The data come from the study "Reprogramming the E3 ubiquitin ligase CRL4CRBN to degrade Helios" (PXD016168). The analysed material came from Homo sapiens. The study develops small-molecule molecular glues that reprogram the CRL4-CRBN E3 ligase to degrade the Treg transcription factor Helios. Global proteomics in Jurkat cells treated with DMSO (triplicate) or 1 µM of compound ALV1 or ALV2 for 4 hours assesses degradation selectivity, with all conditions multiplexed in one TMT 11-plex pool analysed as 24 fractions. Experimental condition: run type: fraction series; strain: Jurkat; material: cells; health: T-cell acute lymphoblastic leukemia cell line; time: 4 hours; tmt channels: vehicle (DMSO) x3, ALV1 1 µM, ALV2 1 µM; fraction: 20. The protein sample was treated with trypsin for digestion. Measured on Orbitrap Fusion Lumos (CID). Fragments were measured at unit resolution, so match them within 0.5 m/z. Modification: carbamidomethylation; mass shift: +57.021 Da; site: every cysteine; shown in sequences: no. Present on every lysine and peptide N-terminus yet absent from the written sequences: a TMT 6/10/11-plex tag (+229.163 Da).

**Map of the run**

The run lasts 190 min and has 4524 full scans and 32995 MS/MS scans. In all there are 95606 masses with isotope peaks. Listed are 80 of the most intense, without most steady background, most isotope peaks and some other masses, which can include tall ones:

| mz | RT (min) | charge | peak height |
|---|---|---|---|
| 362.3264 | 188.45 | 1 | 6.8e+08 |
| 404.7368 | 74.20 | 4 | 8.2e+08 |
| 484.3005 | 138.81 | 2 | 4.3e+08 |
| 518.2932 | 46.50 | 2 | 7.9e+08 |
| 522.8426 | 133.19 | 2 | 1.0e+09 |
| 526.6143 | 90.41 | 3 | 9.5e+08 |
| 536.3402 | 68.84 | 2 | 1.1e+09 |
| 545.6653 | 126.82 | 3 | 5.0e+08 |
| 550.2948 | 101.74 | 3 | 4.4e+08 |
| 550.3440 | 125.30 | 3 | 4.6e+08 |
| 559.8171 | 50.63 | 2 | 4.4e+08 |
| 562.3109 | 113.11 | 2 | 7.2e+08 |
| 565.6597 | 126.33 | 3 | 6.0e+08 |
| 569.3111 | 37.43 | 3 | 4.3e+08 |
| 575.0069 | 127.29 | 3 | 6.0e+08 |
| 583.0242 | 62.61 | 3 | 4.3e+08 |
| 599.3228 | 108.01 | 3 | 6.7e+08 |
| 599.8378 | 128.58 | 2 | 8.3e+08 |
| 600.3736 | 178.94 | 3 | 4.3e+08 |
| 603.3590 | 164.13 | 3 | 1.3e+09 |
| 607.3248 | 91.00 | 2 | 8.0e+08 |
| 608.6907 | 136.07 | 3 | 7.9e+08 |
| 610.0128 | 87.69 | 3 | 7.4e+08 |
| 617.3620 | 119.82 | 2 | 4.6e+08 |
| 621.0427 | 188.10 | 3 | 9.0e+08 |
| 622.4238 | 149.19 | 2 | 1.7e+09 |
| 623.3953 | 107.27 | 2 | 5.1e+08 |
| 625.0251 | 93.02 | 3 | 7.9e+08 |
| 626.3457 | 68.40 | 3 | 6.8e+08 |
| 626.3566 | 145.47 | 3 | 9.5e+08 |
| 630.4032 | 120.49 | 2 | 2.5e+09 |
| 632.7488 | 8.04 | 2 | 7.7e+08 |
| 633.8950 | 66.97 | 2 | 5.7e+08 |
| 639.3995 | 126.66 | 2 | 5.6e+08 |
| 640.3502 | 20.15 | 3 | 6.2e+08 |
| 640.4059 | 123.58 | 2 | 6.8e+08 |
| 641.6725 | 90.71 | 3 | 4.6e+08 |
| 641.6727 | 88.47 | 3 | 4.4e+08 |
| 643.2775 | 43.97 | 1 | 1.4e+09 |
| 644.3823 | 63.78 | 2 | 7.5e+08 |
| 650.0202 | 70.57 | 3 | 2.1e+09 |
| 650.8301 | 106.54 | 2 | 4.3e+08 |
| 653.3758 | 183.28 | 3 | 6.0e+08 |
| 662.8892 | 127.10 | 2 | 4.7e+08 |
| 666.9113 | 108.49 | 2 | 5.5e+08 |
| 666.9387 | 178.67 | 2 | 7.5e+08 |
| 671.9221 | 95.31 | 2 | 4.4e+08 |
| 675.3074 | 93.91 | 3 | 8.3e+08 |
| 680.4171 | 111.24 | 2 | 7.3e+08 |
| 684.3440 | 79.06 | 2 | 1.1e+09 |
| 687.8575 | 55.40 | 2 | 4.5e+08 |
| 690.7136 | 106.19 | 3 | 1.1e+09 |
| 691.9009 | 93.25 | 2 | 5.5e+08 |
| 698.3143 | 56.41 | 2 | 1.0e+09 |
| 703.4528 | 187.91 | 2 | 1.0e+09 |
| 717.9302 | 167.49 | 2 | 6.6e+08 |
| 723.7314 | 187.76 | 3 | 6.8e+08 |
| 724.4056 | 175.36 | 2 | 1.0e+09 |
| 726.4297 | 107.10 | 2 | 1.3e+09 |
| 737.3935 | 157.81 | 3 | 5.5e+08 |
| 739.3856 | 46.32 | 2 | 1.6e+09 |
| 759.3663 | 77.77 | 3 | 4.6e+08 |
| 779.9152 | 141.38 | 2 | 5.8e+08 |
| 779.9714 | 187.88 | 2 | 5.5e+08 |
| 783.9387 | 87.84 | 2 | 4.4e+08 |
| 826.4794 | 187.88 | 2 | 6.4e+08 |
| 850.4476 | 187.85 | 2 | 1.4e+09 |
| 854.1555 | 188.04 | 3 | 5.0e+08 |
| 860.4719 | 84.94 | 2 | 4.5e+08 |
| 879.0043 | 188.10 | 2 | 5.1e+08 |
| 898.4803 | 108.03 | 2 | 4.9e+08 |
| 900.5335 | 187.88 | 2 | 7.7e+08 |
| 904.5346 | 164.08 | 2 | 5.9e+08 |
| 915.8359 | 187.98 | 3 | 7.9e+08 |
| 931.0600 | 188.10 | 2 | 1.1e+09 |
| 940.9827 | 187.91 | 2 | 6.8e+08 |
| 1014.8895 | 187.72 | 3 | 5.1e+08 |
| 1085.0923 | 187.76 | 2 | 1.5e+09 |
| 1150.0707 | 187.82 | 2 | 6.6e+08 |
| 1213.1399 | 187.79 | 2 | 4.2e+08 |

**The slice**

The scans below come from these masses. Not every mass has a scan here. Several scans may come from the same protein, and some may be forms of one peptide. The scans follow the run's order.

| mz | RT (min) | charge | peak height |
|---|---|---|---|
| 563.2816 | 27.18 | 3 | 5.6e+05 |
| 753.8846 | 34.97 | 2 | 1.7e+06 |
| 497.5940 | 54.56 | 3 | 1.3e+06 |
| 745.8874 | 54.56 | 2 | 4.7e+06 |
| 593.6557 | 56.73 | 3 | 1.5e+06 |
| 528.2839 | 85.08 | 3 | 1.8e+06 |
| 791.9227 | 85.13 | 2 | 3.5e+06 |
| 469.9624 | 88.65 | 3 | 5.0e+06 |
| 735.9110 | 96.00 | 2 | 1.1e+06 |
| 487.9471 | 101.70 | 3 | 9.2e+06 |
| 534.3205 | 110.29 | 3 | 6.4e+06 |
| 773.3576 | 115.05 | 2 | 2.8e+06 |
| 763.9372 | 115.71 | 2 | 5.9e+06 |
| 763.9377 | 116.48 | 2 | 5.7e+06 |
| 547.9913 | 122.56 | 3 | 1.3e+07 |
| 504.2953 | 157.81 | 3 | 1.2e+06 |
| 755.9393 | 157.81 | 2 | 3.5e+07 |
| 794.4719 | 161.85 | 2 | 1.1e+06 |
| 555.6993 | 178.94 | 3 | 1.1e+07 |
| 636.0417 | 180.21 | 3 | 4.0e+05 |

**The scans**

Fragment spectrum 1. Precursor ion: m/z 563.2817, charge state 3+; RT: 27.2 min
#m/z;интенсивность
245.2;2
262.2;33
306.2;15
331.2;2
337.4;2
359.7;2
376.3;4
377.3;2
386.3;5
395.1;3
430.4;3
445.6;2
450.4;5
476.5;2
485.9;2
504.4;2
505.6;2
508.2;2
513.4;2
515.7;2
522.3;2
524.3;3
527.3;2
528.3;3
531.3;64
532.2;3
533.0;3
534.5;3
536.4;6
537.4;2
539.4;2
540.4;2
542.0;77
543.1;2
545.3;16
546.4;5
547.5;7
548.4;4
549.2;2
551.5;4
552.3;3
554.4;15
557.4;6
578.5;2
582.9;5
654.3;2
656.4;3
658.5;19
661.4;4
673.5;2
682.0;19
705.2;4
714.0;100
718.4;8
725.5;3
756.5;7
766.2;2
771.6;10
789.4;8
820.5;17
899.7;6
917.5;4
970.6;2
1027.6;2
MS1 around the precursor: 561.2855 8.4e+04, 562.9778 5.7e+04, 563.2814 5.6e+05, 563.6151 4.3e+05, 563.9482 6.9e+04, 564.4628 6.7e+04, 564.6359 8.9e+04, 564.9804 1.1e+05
Possible peptides:
1. DAELIQAGHM[Oxidation]DSR - very high, 99%
Source protein: Bromodomain-containing protein 8 (BRD8, Q9H0E9)
Labelled peaks: 262.2 [y(2)]; 524.3 [y(4)]; 661.4 [y(5)]; 718.4 [y(6)]; 359.7 [y(6)++]; 789.4 [y(7)]; 917.5 [y(8)]; 545.3 [b(3)]; 658.5 [b(4)]; 771.6 [b(5)]; 899.7 [b(6)]; 970.6 [b(7)]; 1027.6 [b(8)]; 582.9 [b(9)++]; 656.4 [b(10)++]; 714.0 [b(11)++]; 546.4 [b(3) isotope]

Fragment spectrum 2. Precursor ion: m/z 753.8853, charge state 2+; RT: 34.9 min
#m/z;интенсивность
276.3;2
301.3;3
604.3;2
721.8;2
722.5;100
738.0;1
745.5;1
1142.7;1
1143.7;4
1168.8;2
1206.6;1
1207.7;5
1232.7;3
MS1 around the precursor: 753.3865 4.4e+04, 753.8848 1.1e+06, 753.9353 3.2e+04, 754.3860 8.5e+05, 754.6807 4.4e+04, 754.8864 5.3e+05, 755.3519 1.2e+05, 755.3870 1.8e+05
Possible peptides:
1. APM[Oxidation]AAQGMVETR - very low, 35%
2. APMAAQGM[Oxidation]VETR - very low, 25%
3. anything else - low, 40%
The site of the modification is ambiguous.
Source protein: Guanine nucleotide-binding protein subunit alpha-13 (GNA13, Q14344), if the peptide is right
Labelled peaks under the best match: 276.3 [y(2)]; 1206.6 [y(11)]; 301.3 [b(1)]

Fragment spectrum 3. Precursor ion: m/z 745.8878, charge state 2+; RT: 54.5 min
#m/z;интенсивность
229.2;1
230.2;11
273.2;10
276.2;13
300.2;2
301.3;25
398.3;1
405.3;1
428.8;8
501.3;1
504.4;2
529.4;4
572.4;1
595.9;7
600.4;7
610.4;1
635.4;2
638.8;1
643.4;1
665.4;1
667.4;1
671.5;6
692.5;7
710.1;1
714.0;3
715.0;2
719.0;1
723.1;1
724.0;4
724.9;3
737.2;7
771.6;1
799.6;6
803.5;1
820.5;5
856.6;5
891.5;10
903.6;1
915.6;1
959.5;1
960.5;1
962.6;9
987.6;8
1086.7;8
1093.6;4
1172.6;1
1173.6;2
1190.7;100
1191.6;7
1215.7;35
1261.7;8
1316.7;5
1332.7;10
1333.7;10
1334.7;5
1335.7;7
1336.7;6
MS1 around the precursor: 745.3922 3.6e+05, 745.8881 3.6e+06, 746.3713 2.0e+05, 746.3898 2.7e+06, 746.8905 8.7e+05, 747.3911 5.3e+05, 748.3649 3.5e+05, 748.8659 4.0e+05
Possible peptides:
1. APMAAQGMVETR - very high, 99%
Source protein: Guanine nucleotide-binding protein subunit alpha-13 (GNA13, Q14344)
Labelled peaks: 276.2 [y(2)]; 405.3 [y(3)]; 504.4 [y(4)]; 635.4 [y(5)]; 692.5 [y(6)]; 820.5 [y(7)]; 891.5 [y(8)]; 962.6 [y(9)]; 1093.6 [y(10)]; 1190.7 [y(11)]; 595.9 [y(11)++]; 301.3 [b(1)]; 529.4 [b(3)]; 600.4 [b(4)]; 671.5 [b(5)]; 799.6 [b(6)]; 856.6 [b(7)]; 987.6 [b(8)]; 1086.7 [b(9)]; 1215.7 [b(10)]; 1316.7 [b(11)]; 273.2 [a(1)]; 737.2 [precursor-H2O++]; 1191.6 [y(11) isotope]

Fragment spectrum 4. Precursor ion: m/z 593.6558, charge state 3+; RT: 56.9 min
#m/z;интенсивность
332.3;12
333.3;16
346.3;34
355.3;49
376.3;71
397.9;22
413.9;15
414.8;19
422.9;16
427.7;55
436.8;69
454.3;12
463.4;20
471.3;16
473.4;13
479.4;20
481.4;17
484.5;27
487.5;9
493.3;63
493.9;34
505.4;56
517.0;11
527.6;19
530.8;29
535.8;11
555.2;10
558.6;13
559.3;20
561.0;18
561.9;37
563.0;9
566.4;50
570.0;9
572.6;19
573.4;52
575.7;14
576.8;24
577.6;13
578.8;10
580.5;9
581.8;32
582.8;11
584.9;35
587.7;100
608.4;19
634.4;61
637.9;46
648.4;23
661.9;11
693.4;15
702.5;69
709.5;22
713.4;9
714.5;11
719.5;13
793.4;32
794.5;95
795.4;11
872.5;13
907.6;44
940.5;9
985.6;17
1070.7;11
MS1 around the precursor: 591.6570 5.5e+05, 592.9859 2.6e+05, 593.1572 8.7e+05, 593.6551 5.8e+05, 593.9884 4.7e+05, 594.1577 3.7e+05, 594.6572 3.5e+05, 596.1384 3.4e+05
Possible peptides:
1. LQHTYLCEEK - very high, 99%
Source protein: Mis18-binding protein 1 (MIS18BP1, Q6P0N0)
Labelled peaks: 376.3 [y(1)]; 505.4 [y(2)]; 634.4 [y(3)]; 794.5 [y(4)]; 397.9 [y(4)++]; 907.6 [y(5)]; 1070.7 [y(6)]; 535.8 [y(6)++]; 471.3 [b(2)]; 608.4 [b(3)]; 709.5 [b(4)]; 355.3 [b(4)++]; 872.5 [b(5)]; 436.8 [b(5)++]; 985.6 [b(6)]; 493.3 [b(6)++]; 573.4 [b(7)++]; 637.9 [b(8)++]; 702.5 [b(9)++]; 484.5 [b(6)-H2O++]; 693.4 [b(9)-H2O++]; 580.5 [a(3)]; 454.3 [y(5)++ or b(2)-NH3]; 587.7 [precursor-H2O+++]; 795.4 [y(4) isotope]

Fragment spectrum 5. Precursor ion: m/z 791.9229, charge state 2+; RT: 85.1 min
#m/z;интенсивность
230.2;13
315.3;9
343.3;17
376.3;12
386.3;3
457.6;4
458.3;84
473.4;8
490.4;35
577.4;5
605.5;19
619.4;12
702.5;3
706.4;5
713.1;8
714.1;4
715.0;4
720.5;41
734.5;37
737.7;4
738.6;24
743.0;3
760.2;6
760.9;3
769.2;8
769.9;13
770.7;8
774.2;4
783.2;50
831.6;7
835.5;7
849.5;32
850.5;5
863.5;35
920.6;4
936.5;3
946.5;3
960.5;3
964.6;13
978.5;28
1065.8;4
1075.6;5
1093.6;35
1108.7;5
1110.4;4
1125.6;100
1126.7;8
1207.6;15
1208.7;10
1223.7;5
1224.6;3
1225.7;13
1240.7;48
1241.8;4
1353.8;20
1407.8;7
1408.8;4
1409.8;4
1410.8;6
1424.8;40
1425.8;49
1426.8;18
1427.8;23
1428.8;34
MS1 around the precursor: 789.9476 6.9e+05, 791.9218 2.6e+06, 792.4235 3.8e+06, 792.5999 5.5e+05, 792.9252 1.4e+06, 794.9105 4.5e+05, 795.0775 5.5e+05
Possible peptides:
1. LDFEETENK - very high, 99%
Source protein: Bromodomain-containing protein 8 (BRD8, Q9H0E9)
Labelled peaks: 376.3 [y(1)]; 490.4 [y(2)]; 619.4 [y(3)]; 720.5 [y(4)]; 849.5 [y(5)]; 978.5 [y(6)]; 1125.6 [y(7)]; 1240.7 [y(8)]; 343.3 [b(1)]; 458.3 [b(2)]; 605.5 [b(3)]; 734.5 [b(4)]; 863.5 [b(5)]; 964.6 [b(6)]; 1093.6 [b(7)]; 1207.6 [b(8)]; 473.4 [y(2)-NH3]; 702.5 [y(4)-H2O]; 831.6 [y(5)-H2O]; 960.5 [y(6)-H2O]; 1108.7 [y(7)-NH3]; 1223.7 [y(8)-NH3]; 946.5 [b(6)-H2O]; 1075.6 [b(7)-H2O]; 315.3 [a(1)]; 577.4 [a(3)]; 706.4 [a(4)]; 835.5 [a(5)]; 936.5 [a(6)]; 783.2 [precursor-H2O++]; 850.5 [y(5) isotope]; 1126.7 [y(7) isotope]; 1208.7 [b(8) isotope]; 1224.6 [y(8)-NH3 isotope]; 1241.8 [y(8) isotope]

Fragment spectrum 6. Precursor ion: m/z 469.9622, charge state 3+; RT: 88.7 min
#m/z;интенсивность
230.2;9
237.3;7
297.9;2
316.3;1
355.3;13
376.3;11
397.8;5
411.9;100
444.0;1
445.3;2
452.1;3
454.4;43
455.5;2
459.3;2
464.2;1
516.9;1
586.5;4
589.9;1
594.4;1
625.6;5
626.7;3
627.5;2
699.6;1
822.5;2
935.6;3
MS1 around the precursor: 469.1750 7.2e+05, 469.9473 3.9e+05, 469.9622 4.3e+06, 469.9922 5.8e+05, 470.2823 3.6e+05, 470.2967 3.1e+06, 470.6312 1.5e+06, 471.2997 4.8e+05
Possible peptides:
1. NIHDLIPK - very high, 99%
Source protein: DIS3-like exonuclease 1 (DIS3L, Q8TF46)
Labelled peaks: 376.3 [y(1)]; 237.3 [y(2)++]; 586.5 [y(3)]; 699.6 [y(4)]; 594.4 [b(3)]; 297.9 [b(3)++]; 355.3 [b(4)++]; 822.5 [b(5)]; 411.9 [b(5)++]; 935.6 [b(6)]

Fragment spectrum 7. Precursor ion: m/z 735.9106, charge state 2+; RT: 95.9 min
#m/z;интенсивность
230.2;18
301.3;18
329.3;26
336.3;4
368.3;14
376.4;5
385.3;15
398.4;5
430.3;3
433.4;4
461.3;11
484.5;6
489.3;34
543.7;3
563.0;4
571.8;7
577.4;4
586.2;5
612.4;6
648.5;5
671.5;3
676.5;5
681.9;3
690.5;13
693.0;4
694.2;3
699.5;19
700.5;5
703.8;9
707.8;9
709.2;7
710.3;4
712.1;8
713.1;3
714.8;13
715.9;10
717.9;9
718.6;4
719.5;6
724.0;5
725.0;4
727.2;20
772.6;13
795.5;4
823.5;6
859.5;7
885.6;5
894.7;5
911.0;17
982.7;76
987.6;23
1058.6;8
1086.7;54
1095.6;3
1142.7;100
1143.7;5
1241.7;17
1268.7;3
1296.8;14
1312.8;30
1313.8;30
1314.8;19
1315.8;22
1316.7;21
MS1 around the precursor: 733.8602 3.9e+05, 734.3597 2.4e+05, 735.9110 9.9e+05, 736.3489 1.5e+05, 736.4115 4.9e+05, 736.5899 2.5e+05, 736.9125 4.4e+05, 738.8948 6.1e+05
Possible peptides:
1. VCPICQVPIR - very high, 99%
Source protein: NFX1-type zinc finger-containing protein 1 (ZNFX1, Q9P2E3)
Labelled peaks: 385.3 [y(3)]; 484.5 [y(4)]; 612.4 [y(5)]; 772.6 [y(6)]; 885.6 [y(7)]; 982.7 [y(8)]; 1142.7 [y(9)]; 571.8 [y(9)++]; 329.3 [b(1)]; 489.3 [b(2)]; 699.5 [b(4)]; 859.5 [b(5)]; 987.6 [b(6)]; 1086.7 [b(7)]; 1296.8 [b(9)]; 368.3 [y(3)-NH3]; 301.3 [a(1)]; 461.3 [a(2)]; 671.5 [a(4)]; 727.2 [precursor-H2O++]; 700.5 [b(4) isotope]; 1143.7 [y(9) isotope]

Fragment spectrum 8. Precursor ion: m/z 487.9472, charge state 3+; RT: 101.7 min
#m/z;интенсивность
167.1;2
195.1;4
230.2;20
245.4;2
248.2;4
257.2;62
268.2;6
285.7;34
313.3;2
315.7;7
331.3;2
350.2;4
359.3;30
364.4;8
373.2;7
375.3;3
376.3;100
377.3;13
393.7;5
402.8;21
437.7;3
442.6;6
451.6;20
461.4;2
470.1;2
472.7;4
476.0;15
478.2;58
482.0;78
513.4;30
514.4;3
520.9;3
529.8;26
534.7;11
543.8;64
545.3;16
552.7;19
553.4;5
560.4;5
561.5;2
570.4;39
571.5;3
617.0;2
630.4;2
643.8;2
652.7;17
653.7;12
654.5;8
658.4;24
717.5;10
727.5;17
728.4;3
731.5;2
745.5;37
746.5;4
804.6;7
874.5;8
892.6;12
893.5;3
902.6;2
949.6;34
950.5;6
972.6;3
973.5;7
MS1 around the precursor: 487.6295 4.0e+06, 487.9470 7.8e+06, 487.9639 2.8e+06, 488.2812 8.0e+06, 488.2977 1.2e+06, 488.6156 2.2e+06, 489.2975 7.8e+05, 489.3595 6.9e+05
Possible peptides:
1. EWISFGHK - low, 50%
2. EWLSFGHK - low, 50%
I/L variants: identical fragment masses.
Source protein: Myotubularin (MTM1, Q13496) (or a close relative)
Labelled peaks under the best match: 376.3 [y(1)]; 513.4 [y(2)]; 257.2 [y(2)++]; 570.4 [y(3)]; 285.7 [y(3)++]; 717.5 [y(4)]; 804.6 [y(5)]; 402.8 [y(5)++]; 552.7 [y(7)++]; 545.3 [b(2)]; 658.4 [b(3)]; 745.5 [b(4)]; 373.2 [b(4)++]; 892.6 [b(5)]; 949.6 [b(6)]; 543.8 [b(7)++]; 553.4 [y(3)-NH3]; 727.5 [b(4)-H2O]; 874.5 [b(5)-H2O]; 437.7 [b(5)-H2O++]; 331.3 [a(1)]; 630.4 [a(3)]; 359.3 [b(1) or y(4)++]; 482.0 [precursor-H2O+++]; 377.3 [y(1) isotope]; 514.4 [y(2) isotope]; 571.5 [y(3) isotope]; 728.4 [b(4)-H2O isotope]; 746.5 [b(4) isotope]; 893.5 [b(5) isotope]; 950.5 [b(6) isotope]

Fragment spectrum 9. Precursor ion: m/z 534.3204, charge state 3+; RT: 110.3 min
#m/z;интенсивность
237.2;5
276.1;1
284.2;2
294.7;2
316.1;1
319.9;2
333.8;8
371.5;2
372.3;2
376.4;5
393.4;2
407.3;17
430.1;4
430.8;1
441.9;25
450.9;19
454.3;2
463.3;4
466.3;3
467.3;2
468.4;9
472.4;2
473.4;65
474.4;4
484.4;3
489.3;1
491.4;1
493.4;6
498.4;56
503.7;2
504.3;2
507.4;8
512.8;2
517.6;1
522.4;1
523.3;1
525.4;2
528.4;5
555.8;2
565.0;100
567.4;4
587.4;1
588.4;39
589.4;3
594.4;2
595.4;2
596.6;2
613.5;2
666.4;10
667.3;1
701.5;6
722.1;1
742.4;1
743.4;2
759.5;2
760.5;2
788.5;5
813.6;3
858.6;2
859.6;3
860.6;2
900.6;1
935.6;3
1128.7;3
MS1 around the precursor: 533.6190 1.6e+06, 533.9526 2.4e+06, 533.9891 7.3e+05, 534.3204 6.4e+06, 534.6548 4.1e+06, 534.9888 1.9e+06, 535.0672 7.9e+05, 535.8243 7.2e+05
Possible peptides:
1. SHLVFSIDPK - very high, 99%
Source protein: DIS3-like exonuclease 1 (DIS3L, Q8TF46)
Labelled peaks: 376.4 [y(1)]; 473.4 [y(2)]; 237.2 [y(2)++]; 588.4 [y(3)]; 294.7 [y(3)++]; 701.5 [y(4)]; 788.5 [y(5)]; 935.6 [y(6)]; 468.4 [y(6)++]; 567.4 [b(3)]; 666.4 [b(4)]; 333.8 [b(4)++]; 813.6 [b(5)]; 407.3 [b(5)++]; 900.6 [b(6)]; 450.9 [b(6)++]; 507.4 [b(7)++]; 1128.7 [b(8)]; 565.0 [b(8)++]; 441.9 [b(6)-H2O++]; 498.4 [b(7)-H2O++]; 555.8 [b(8)-H2O++]; 528.4 [precursor-H2O+++]; 474.4 [y(2) isotope]; 589.4 [y(3) isotope]; 667.3 [b(4) isotope]

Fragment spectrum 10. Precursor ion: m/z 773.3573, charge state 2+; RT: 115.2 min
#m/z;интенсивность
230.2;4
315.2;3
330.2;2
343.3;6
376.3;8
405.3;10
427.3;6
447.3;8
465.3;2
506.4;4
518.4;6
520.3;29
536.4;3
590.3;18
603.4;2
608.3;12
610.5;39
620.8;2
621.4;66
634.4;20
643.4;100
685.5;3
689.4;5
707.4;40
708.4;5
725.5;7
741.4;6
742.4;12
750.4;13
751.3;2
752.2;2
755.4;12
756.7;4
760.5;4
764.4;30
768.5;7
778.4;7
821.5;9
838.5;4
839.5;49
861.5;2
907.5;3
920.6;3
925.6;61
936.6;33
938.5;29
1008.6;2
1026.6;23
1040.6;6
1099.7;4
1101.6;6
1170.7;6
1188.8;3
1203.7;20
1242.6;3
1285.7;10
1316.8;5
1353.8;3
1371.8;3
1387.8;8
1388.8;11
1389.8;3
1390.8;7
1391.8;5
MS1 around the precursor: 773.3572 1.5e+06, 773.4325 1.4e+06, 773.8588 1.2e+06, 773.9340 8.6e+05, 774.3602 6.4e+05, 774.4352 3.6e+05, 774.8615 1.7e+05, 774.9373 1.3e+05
Possible peptides: unidentified

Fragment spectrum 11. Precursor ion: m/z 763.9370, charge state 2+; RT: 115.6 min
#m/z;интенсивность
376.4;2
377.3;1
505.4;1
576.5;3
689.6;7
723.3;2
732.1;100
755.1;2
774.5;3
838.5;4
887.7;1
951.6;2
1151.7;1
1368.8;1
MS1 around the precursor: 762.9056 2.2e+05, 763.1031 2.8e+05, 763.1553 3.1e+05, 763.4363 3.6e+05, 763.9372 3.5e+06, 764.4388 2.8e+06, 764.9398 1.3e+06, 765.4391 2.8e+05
Possible peptides:
1. FQAM[Oxidation]DISLK - high, 90%
Source protein: Cell division control protein 45 homolog (CDC45, O75419)
Labelled peaks: 376.4 [y(1)]; 689.6 [y(4)]; 505.4 [b(2)]; 838.5 [b(5)]; 1151.7 [b(8)]

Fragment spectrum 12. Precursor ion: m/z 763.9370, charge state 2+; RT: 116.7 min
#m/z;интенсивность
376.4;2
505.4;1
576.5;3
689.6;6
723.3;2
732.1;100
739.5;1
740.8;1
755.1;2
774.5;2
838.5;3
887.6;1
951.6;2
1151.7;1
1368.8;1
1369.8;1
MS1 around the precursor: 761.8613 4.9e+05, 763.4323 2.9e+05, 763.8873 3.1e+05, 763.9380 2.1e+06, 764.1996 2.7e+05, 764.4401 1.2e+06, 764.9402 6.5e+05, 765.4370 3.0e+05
The same precursor as scan 11. The peaks in common include that scan's b(2), b(5), b(8), y(1) and y(4).
Possible peptides:
1. FQAM[Oxidation]DISLK - high, 90%
Source protein: Cell division control protein 45 homolog (CDC45, O75419)
Labelled peaks: 376.4 [y(1)]; 689.6 [y(4)]; 505.4 [b(2)]; 723.3 [b(4)]; 838.5 [b(5)]; 1151.7 [b(8)]; 755.1 [precursor-H2O++]

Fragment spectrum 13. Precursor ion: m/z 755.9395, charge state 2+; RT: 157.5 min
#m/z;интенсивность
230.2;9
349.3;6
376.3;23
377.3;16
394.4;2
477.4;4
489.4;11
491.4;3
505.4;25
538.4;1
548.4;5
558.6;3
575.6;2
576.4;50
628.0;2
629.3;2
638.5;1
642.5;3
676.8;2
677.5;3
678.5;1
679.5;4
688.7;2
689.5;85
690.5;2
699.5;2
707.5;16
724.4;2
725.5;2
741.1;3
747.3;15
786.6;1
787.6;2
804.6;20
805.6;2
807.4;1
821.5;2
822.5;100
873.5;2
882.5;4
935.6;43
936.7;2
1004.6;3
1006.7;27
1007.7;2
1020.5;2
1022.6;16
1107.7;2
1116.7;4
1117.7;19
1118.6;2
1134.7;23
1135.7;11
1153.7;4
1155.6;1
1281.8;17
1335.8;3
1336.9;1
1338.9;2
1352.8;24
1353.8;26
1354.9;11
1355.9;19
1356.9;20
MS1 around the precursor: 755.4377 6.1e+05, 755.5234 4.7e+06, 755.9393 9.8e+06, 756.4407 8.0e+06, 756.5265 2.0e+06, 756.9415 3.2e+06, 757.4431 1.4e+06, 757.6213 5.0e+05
Compared with scan 11, this peptide measures about 16.00 Da lighter. Shared peaks include scan 11's b(2), y(1) and y(4). Shifted by that mass: scan 11's b(5) to 822.5, b(8) to 1135.7.
Possible peptides:
1. FQAMDISLK - very high, 99%
Source protein: Cell division control protein 45 homolog (CDC45, O75419)
Labelled peaks: 376.3 [y(1)]; 489.4 [y(2)]; 689.5 [y(4)]; 804.6 [y(5)]; 935.6 [y(6)]; 1006.7 [y(7)]; 1134.7 [y(8)]; 377.3 [b(1)]; 505.4 [b(2)]; 707.5 [b(4)]; 822.5 [b(5)]; 1022.6 [b(7)]; 1135.7 [b(8)]; 786.6 [y(5)-H2O]; 1116.7 [y(8)-H2O]; 1004.6 [b(7)-H2O]; 349.3 [a(1)]; 477.4 [a(2)]; 548.4 [a(3)]; 679.5 [a(4)]; 1107.7 [a(8)]; 576.4 [y(3) or b(3)]; 1117.7 [b(8)-H2O or y(8)-NH3]; 747.3 [precursor-H2O++]; 936.7 [y(6) isotope]; 1007.7 [y(7) isotope]

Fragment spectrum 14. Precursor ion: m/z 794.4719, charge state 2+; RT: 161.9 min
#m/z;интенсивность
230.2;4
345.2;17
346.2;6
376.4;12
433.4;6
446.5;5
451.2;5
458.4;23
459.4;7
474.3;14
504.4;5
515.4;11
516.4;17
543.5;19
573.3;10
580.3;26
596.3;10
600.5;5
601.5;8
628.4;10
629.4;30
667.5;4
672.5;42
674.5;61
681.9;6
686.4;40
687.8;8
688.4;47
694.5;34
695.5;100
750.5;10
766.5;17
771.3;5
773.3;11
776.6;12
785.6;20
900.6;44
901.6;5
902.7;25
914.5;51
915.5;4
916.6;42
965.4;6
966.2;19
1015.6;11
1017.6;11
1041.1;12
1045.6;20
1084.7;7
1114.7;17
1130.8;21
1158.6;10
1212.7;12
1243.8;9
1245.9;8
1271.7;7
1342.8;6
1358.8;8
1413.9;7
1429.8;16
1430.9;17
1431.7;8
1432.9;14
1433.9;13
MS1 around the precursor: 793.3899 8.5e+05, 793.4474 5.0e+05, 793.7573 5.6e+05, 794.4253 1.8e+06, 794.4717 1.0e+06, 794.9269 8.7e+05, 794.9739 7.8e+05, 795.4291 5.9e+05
Possible peptides:
1. LDLDIDGLQK - very high, 99%
Source protein: Centriolar coiled-coil protein of 110 kDa (CCP110, O43303)
Labelled peaks: 376.4 [y(1)]; 504.4 [y(2)]; 674.5 [y(4)]; 902.7 [y(6)]; 1017.6 [y(7)]; 1130.8 [y(8)]; 1245.9 [y(9)]; 458.4 [b(2)]; 686.4 [b(4)]; 914.5 [b(6)]; 1084.7 [b(8)]; 1212.7 [b(9)]; 600.5 [y(3)-NH3]; 543.5 [a(3)]; 785.6 [precursor-H2O++]; 459.4 [b(2) isotope]; 915.5 [b(6) isotope]

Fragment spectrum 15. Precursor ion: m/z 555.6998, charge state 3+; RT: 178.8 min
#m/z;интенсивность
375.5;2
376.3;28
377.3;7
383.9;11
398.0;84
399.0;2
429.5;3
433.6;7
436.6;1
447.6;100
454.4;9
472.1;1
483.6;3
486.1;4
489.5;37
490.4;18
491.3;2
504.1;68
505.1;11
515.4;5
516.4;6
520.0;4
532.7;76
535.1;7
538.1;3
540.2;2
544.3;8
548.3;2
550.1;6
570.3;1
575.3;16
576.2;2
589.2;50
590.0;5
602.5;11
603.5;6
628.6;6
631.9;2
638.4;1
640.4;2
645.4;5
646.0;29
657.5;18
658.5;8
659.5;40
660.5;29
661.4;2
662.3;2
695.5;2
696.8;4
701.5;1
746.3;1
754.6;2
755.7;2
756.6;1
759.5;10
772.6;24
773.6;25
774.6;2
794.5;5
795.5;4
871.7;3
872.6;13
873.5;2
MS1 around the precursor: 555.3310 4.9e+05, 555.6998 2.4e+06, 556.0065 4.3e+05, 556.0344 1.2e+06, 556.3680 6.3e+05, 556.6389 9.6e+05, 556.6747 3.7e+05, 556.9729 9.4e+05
Possible peptides:
1. QSVLHVLGILK - very high, 99%
Source protein: NFX1-type zinc finger-containing protein 1 (ZNFX1, Q9P2E3)
Labelled peaks: 376.3 [y(1)]; 489.5 [y(2)]; 602.5 [y(3)]; 659.5 [y(4)]; 772.6 [y(5)]; 871.7 [y(6)]; 544.3 [b(3)]; 657.5 [b(4)]; 794.5 [b(5)]; 398.0 [b(5)++]; 447.6 [b(6)++]; 504.1 [b(7)++]; 532.7 [b(8)++]; 589.2 [b(9)++]; 516.4 [a(3)]; 377.3 [y(1) isotope]; 658.5 [b(4) isotope]

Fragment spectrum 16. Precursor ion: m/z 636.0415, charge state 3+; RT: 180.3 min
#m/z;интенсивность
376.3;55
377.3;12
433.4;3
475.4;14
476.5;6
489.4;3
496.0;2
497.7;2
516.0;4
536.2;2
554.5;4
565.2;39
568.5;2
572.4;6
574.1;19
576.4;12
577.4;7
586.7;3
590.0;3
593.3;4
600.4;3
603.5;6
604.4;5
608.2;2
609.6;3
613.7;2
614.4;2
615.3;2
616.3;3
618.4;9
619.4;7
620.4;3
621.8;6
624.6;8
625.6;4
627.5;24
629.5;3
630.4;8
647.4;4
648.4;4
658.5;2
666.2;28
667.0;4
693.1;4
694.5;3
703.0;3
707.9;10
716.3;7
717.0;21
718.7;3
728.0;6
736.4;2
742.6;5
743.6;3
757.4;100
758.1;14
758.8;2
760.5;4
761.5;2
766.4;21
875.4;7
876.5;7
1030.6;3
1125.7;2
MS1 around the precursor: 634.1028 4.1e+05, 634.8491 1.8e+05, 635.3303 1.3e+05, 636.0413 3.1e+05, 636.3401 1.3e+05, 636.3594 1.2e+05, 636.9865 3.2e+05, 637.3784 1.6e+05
Possible peptides:
1. LCASLDASVIATVK - high, 90%
Source protein: Antiviral innate immune response receptor RIG-I (RIGI, O95786)
Labelled peaks: 376.3 [y(1)]; 475.4 [y(2)]; 576.4 [y(3)]; 647.4 [y(4)]; 760.5 [y(5)]; 574.1 [b(9)++]; 666.2 [b(11)++]; 766.4 [b(13)++]; 565.2 [b(9)-H2O++]; 707.9 [b(12)-H2O++ or b(12)-NH3++]; 377.3 [y(1) isotope]

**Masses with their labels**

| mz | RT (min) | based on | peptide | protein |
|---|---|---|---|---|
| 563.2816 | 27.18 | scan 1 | DAELIQAGHM[Oxidation]DSR | BRD8 |
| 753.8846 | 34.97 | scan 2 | APM[Oxidation]AAQGMVETR (only a guess) | GNA13, if the peptide is right |
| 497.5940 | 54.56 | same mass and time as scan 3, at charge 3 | APMAAQGMVETR | GNA13 |
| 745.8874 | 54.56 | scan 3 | APMAAQGMVETR | GNA13 |
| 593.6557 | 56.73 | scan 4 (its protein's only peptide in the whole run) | LQHTYLCEEK | MIS18BP1 (rests on one peptide) |
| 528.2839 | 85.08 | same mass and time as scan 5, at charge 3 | LDFEETENK | BRD8 |
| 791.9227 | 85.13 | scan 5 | LDFEETENK | BRD8 |
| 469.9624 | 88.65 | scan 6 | NIHDLIPK | DIS3L |
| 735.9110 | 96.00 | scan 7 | VCPICQVPIR | ZNFX1 |
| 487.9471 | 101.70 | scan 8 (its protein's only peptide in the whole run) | EWISFGHK (I or L uncertain) | MTM1 (or a close relative) (rests on one peptide) |
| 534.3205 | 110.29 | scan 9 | SHLVFSIDPK | DIS3L |
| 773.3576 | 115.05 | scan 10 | not assigned | - |
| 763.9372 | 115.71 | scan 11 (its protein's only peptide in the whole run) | FQAM[Oxidation]DISLK | CDC45 (rests on one peptide) |
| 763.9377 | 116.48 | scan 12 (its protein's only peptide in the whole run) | FQAM[Oxidation]DISLK | CDC45 (rests on one peptide) |
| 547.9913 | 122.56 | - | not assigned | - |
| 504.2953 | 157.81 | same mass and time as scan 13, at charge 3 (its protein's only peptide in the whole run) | FQAMDISLK | CDC45 (rests on one peptide) |
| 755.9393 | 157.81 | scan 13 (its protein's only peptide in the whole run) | FQAMDISLK | CDC45 (rests on one peptide) |
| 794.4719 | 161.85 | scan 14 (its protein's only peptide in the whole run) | LDLDIDGLQK | CCP110 (rests on one peptide) |
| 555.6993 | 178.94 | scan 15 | QSVLHVLGILK | ZNFX1 |
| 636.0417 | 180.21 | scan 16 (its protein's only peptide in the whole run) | LCASLDASVIATVK | RIGI (rests on one peptide) |

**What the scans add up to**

- Scans 1 and 5: 2 peptides of Bromodomain-containing protein 8 (BRD8, Q9H0E9). These scans cover residues 125-137 and 485-493 of its 1235 residues.
- Scans 6 and 9: 2 peptides of DIS3-like exonuclease 1 (DIS3L, Q8TF46). These scans cover residues 471-480 and 665-672 of its 1054 residues.
- Scans 7 and 15: 2 peptides of NFX1-type zinc finger-containing protein 1 (ZNFX1, Q9P2E3). These scans cover residues 202-212 and 1618-1627 of its 1918 residues.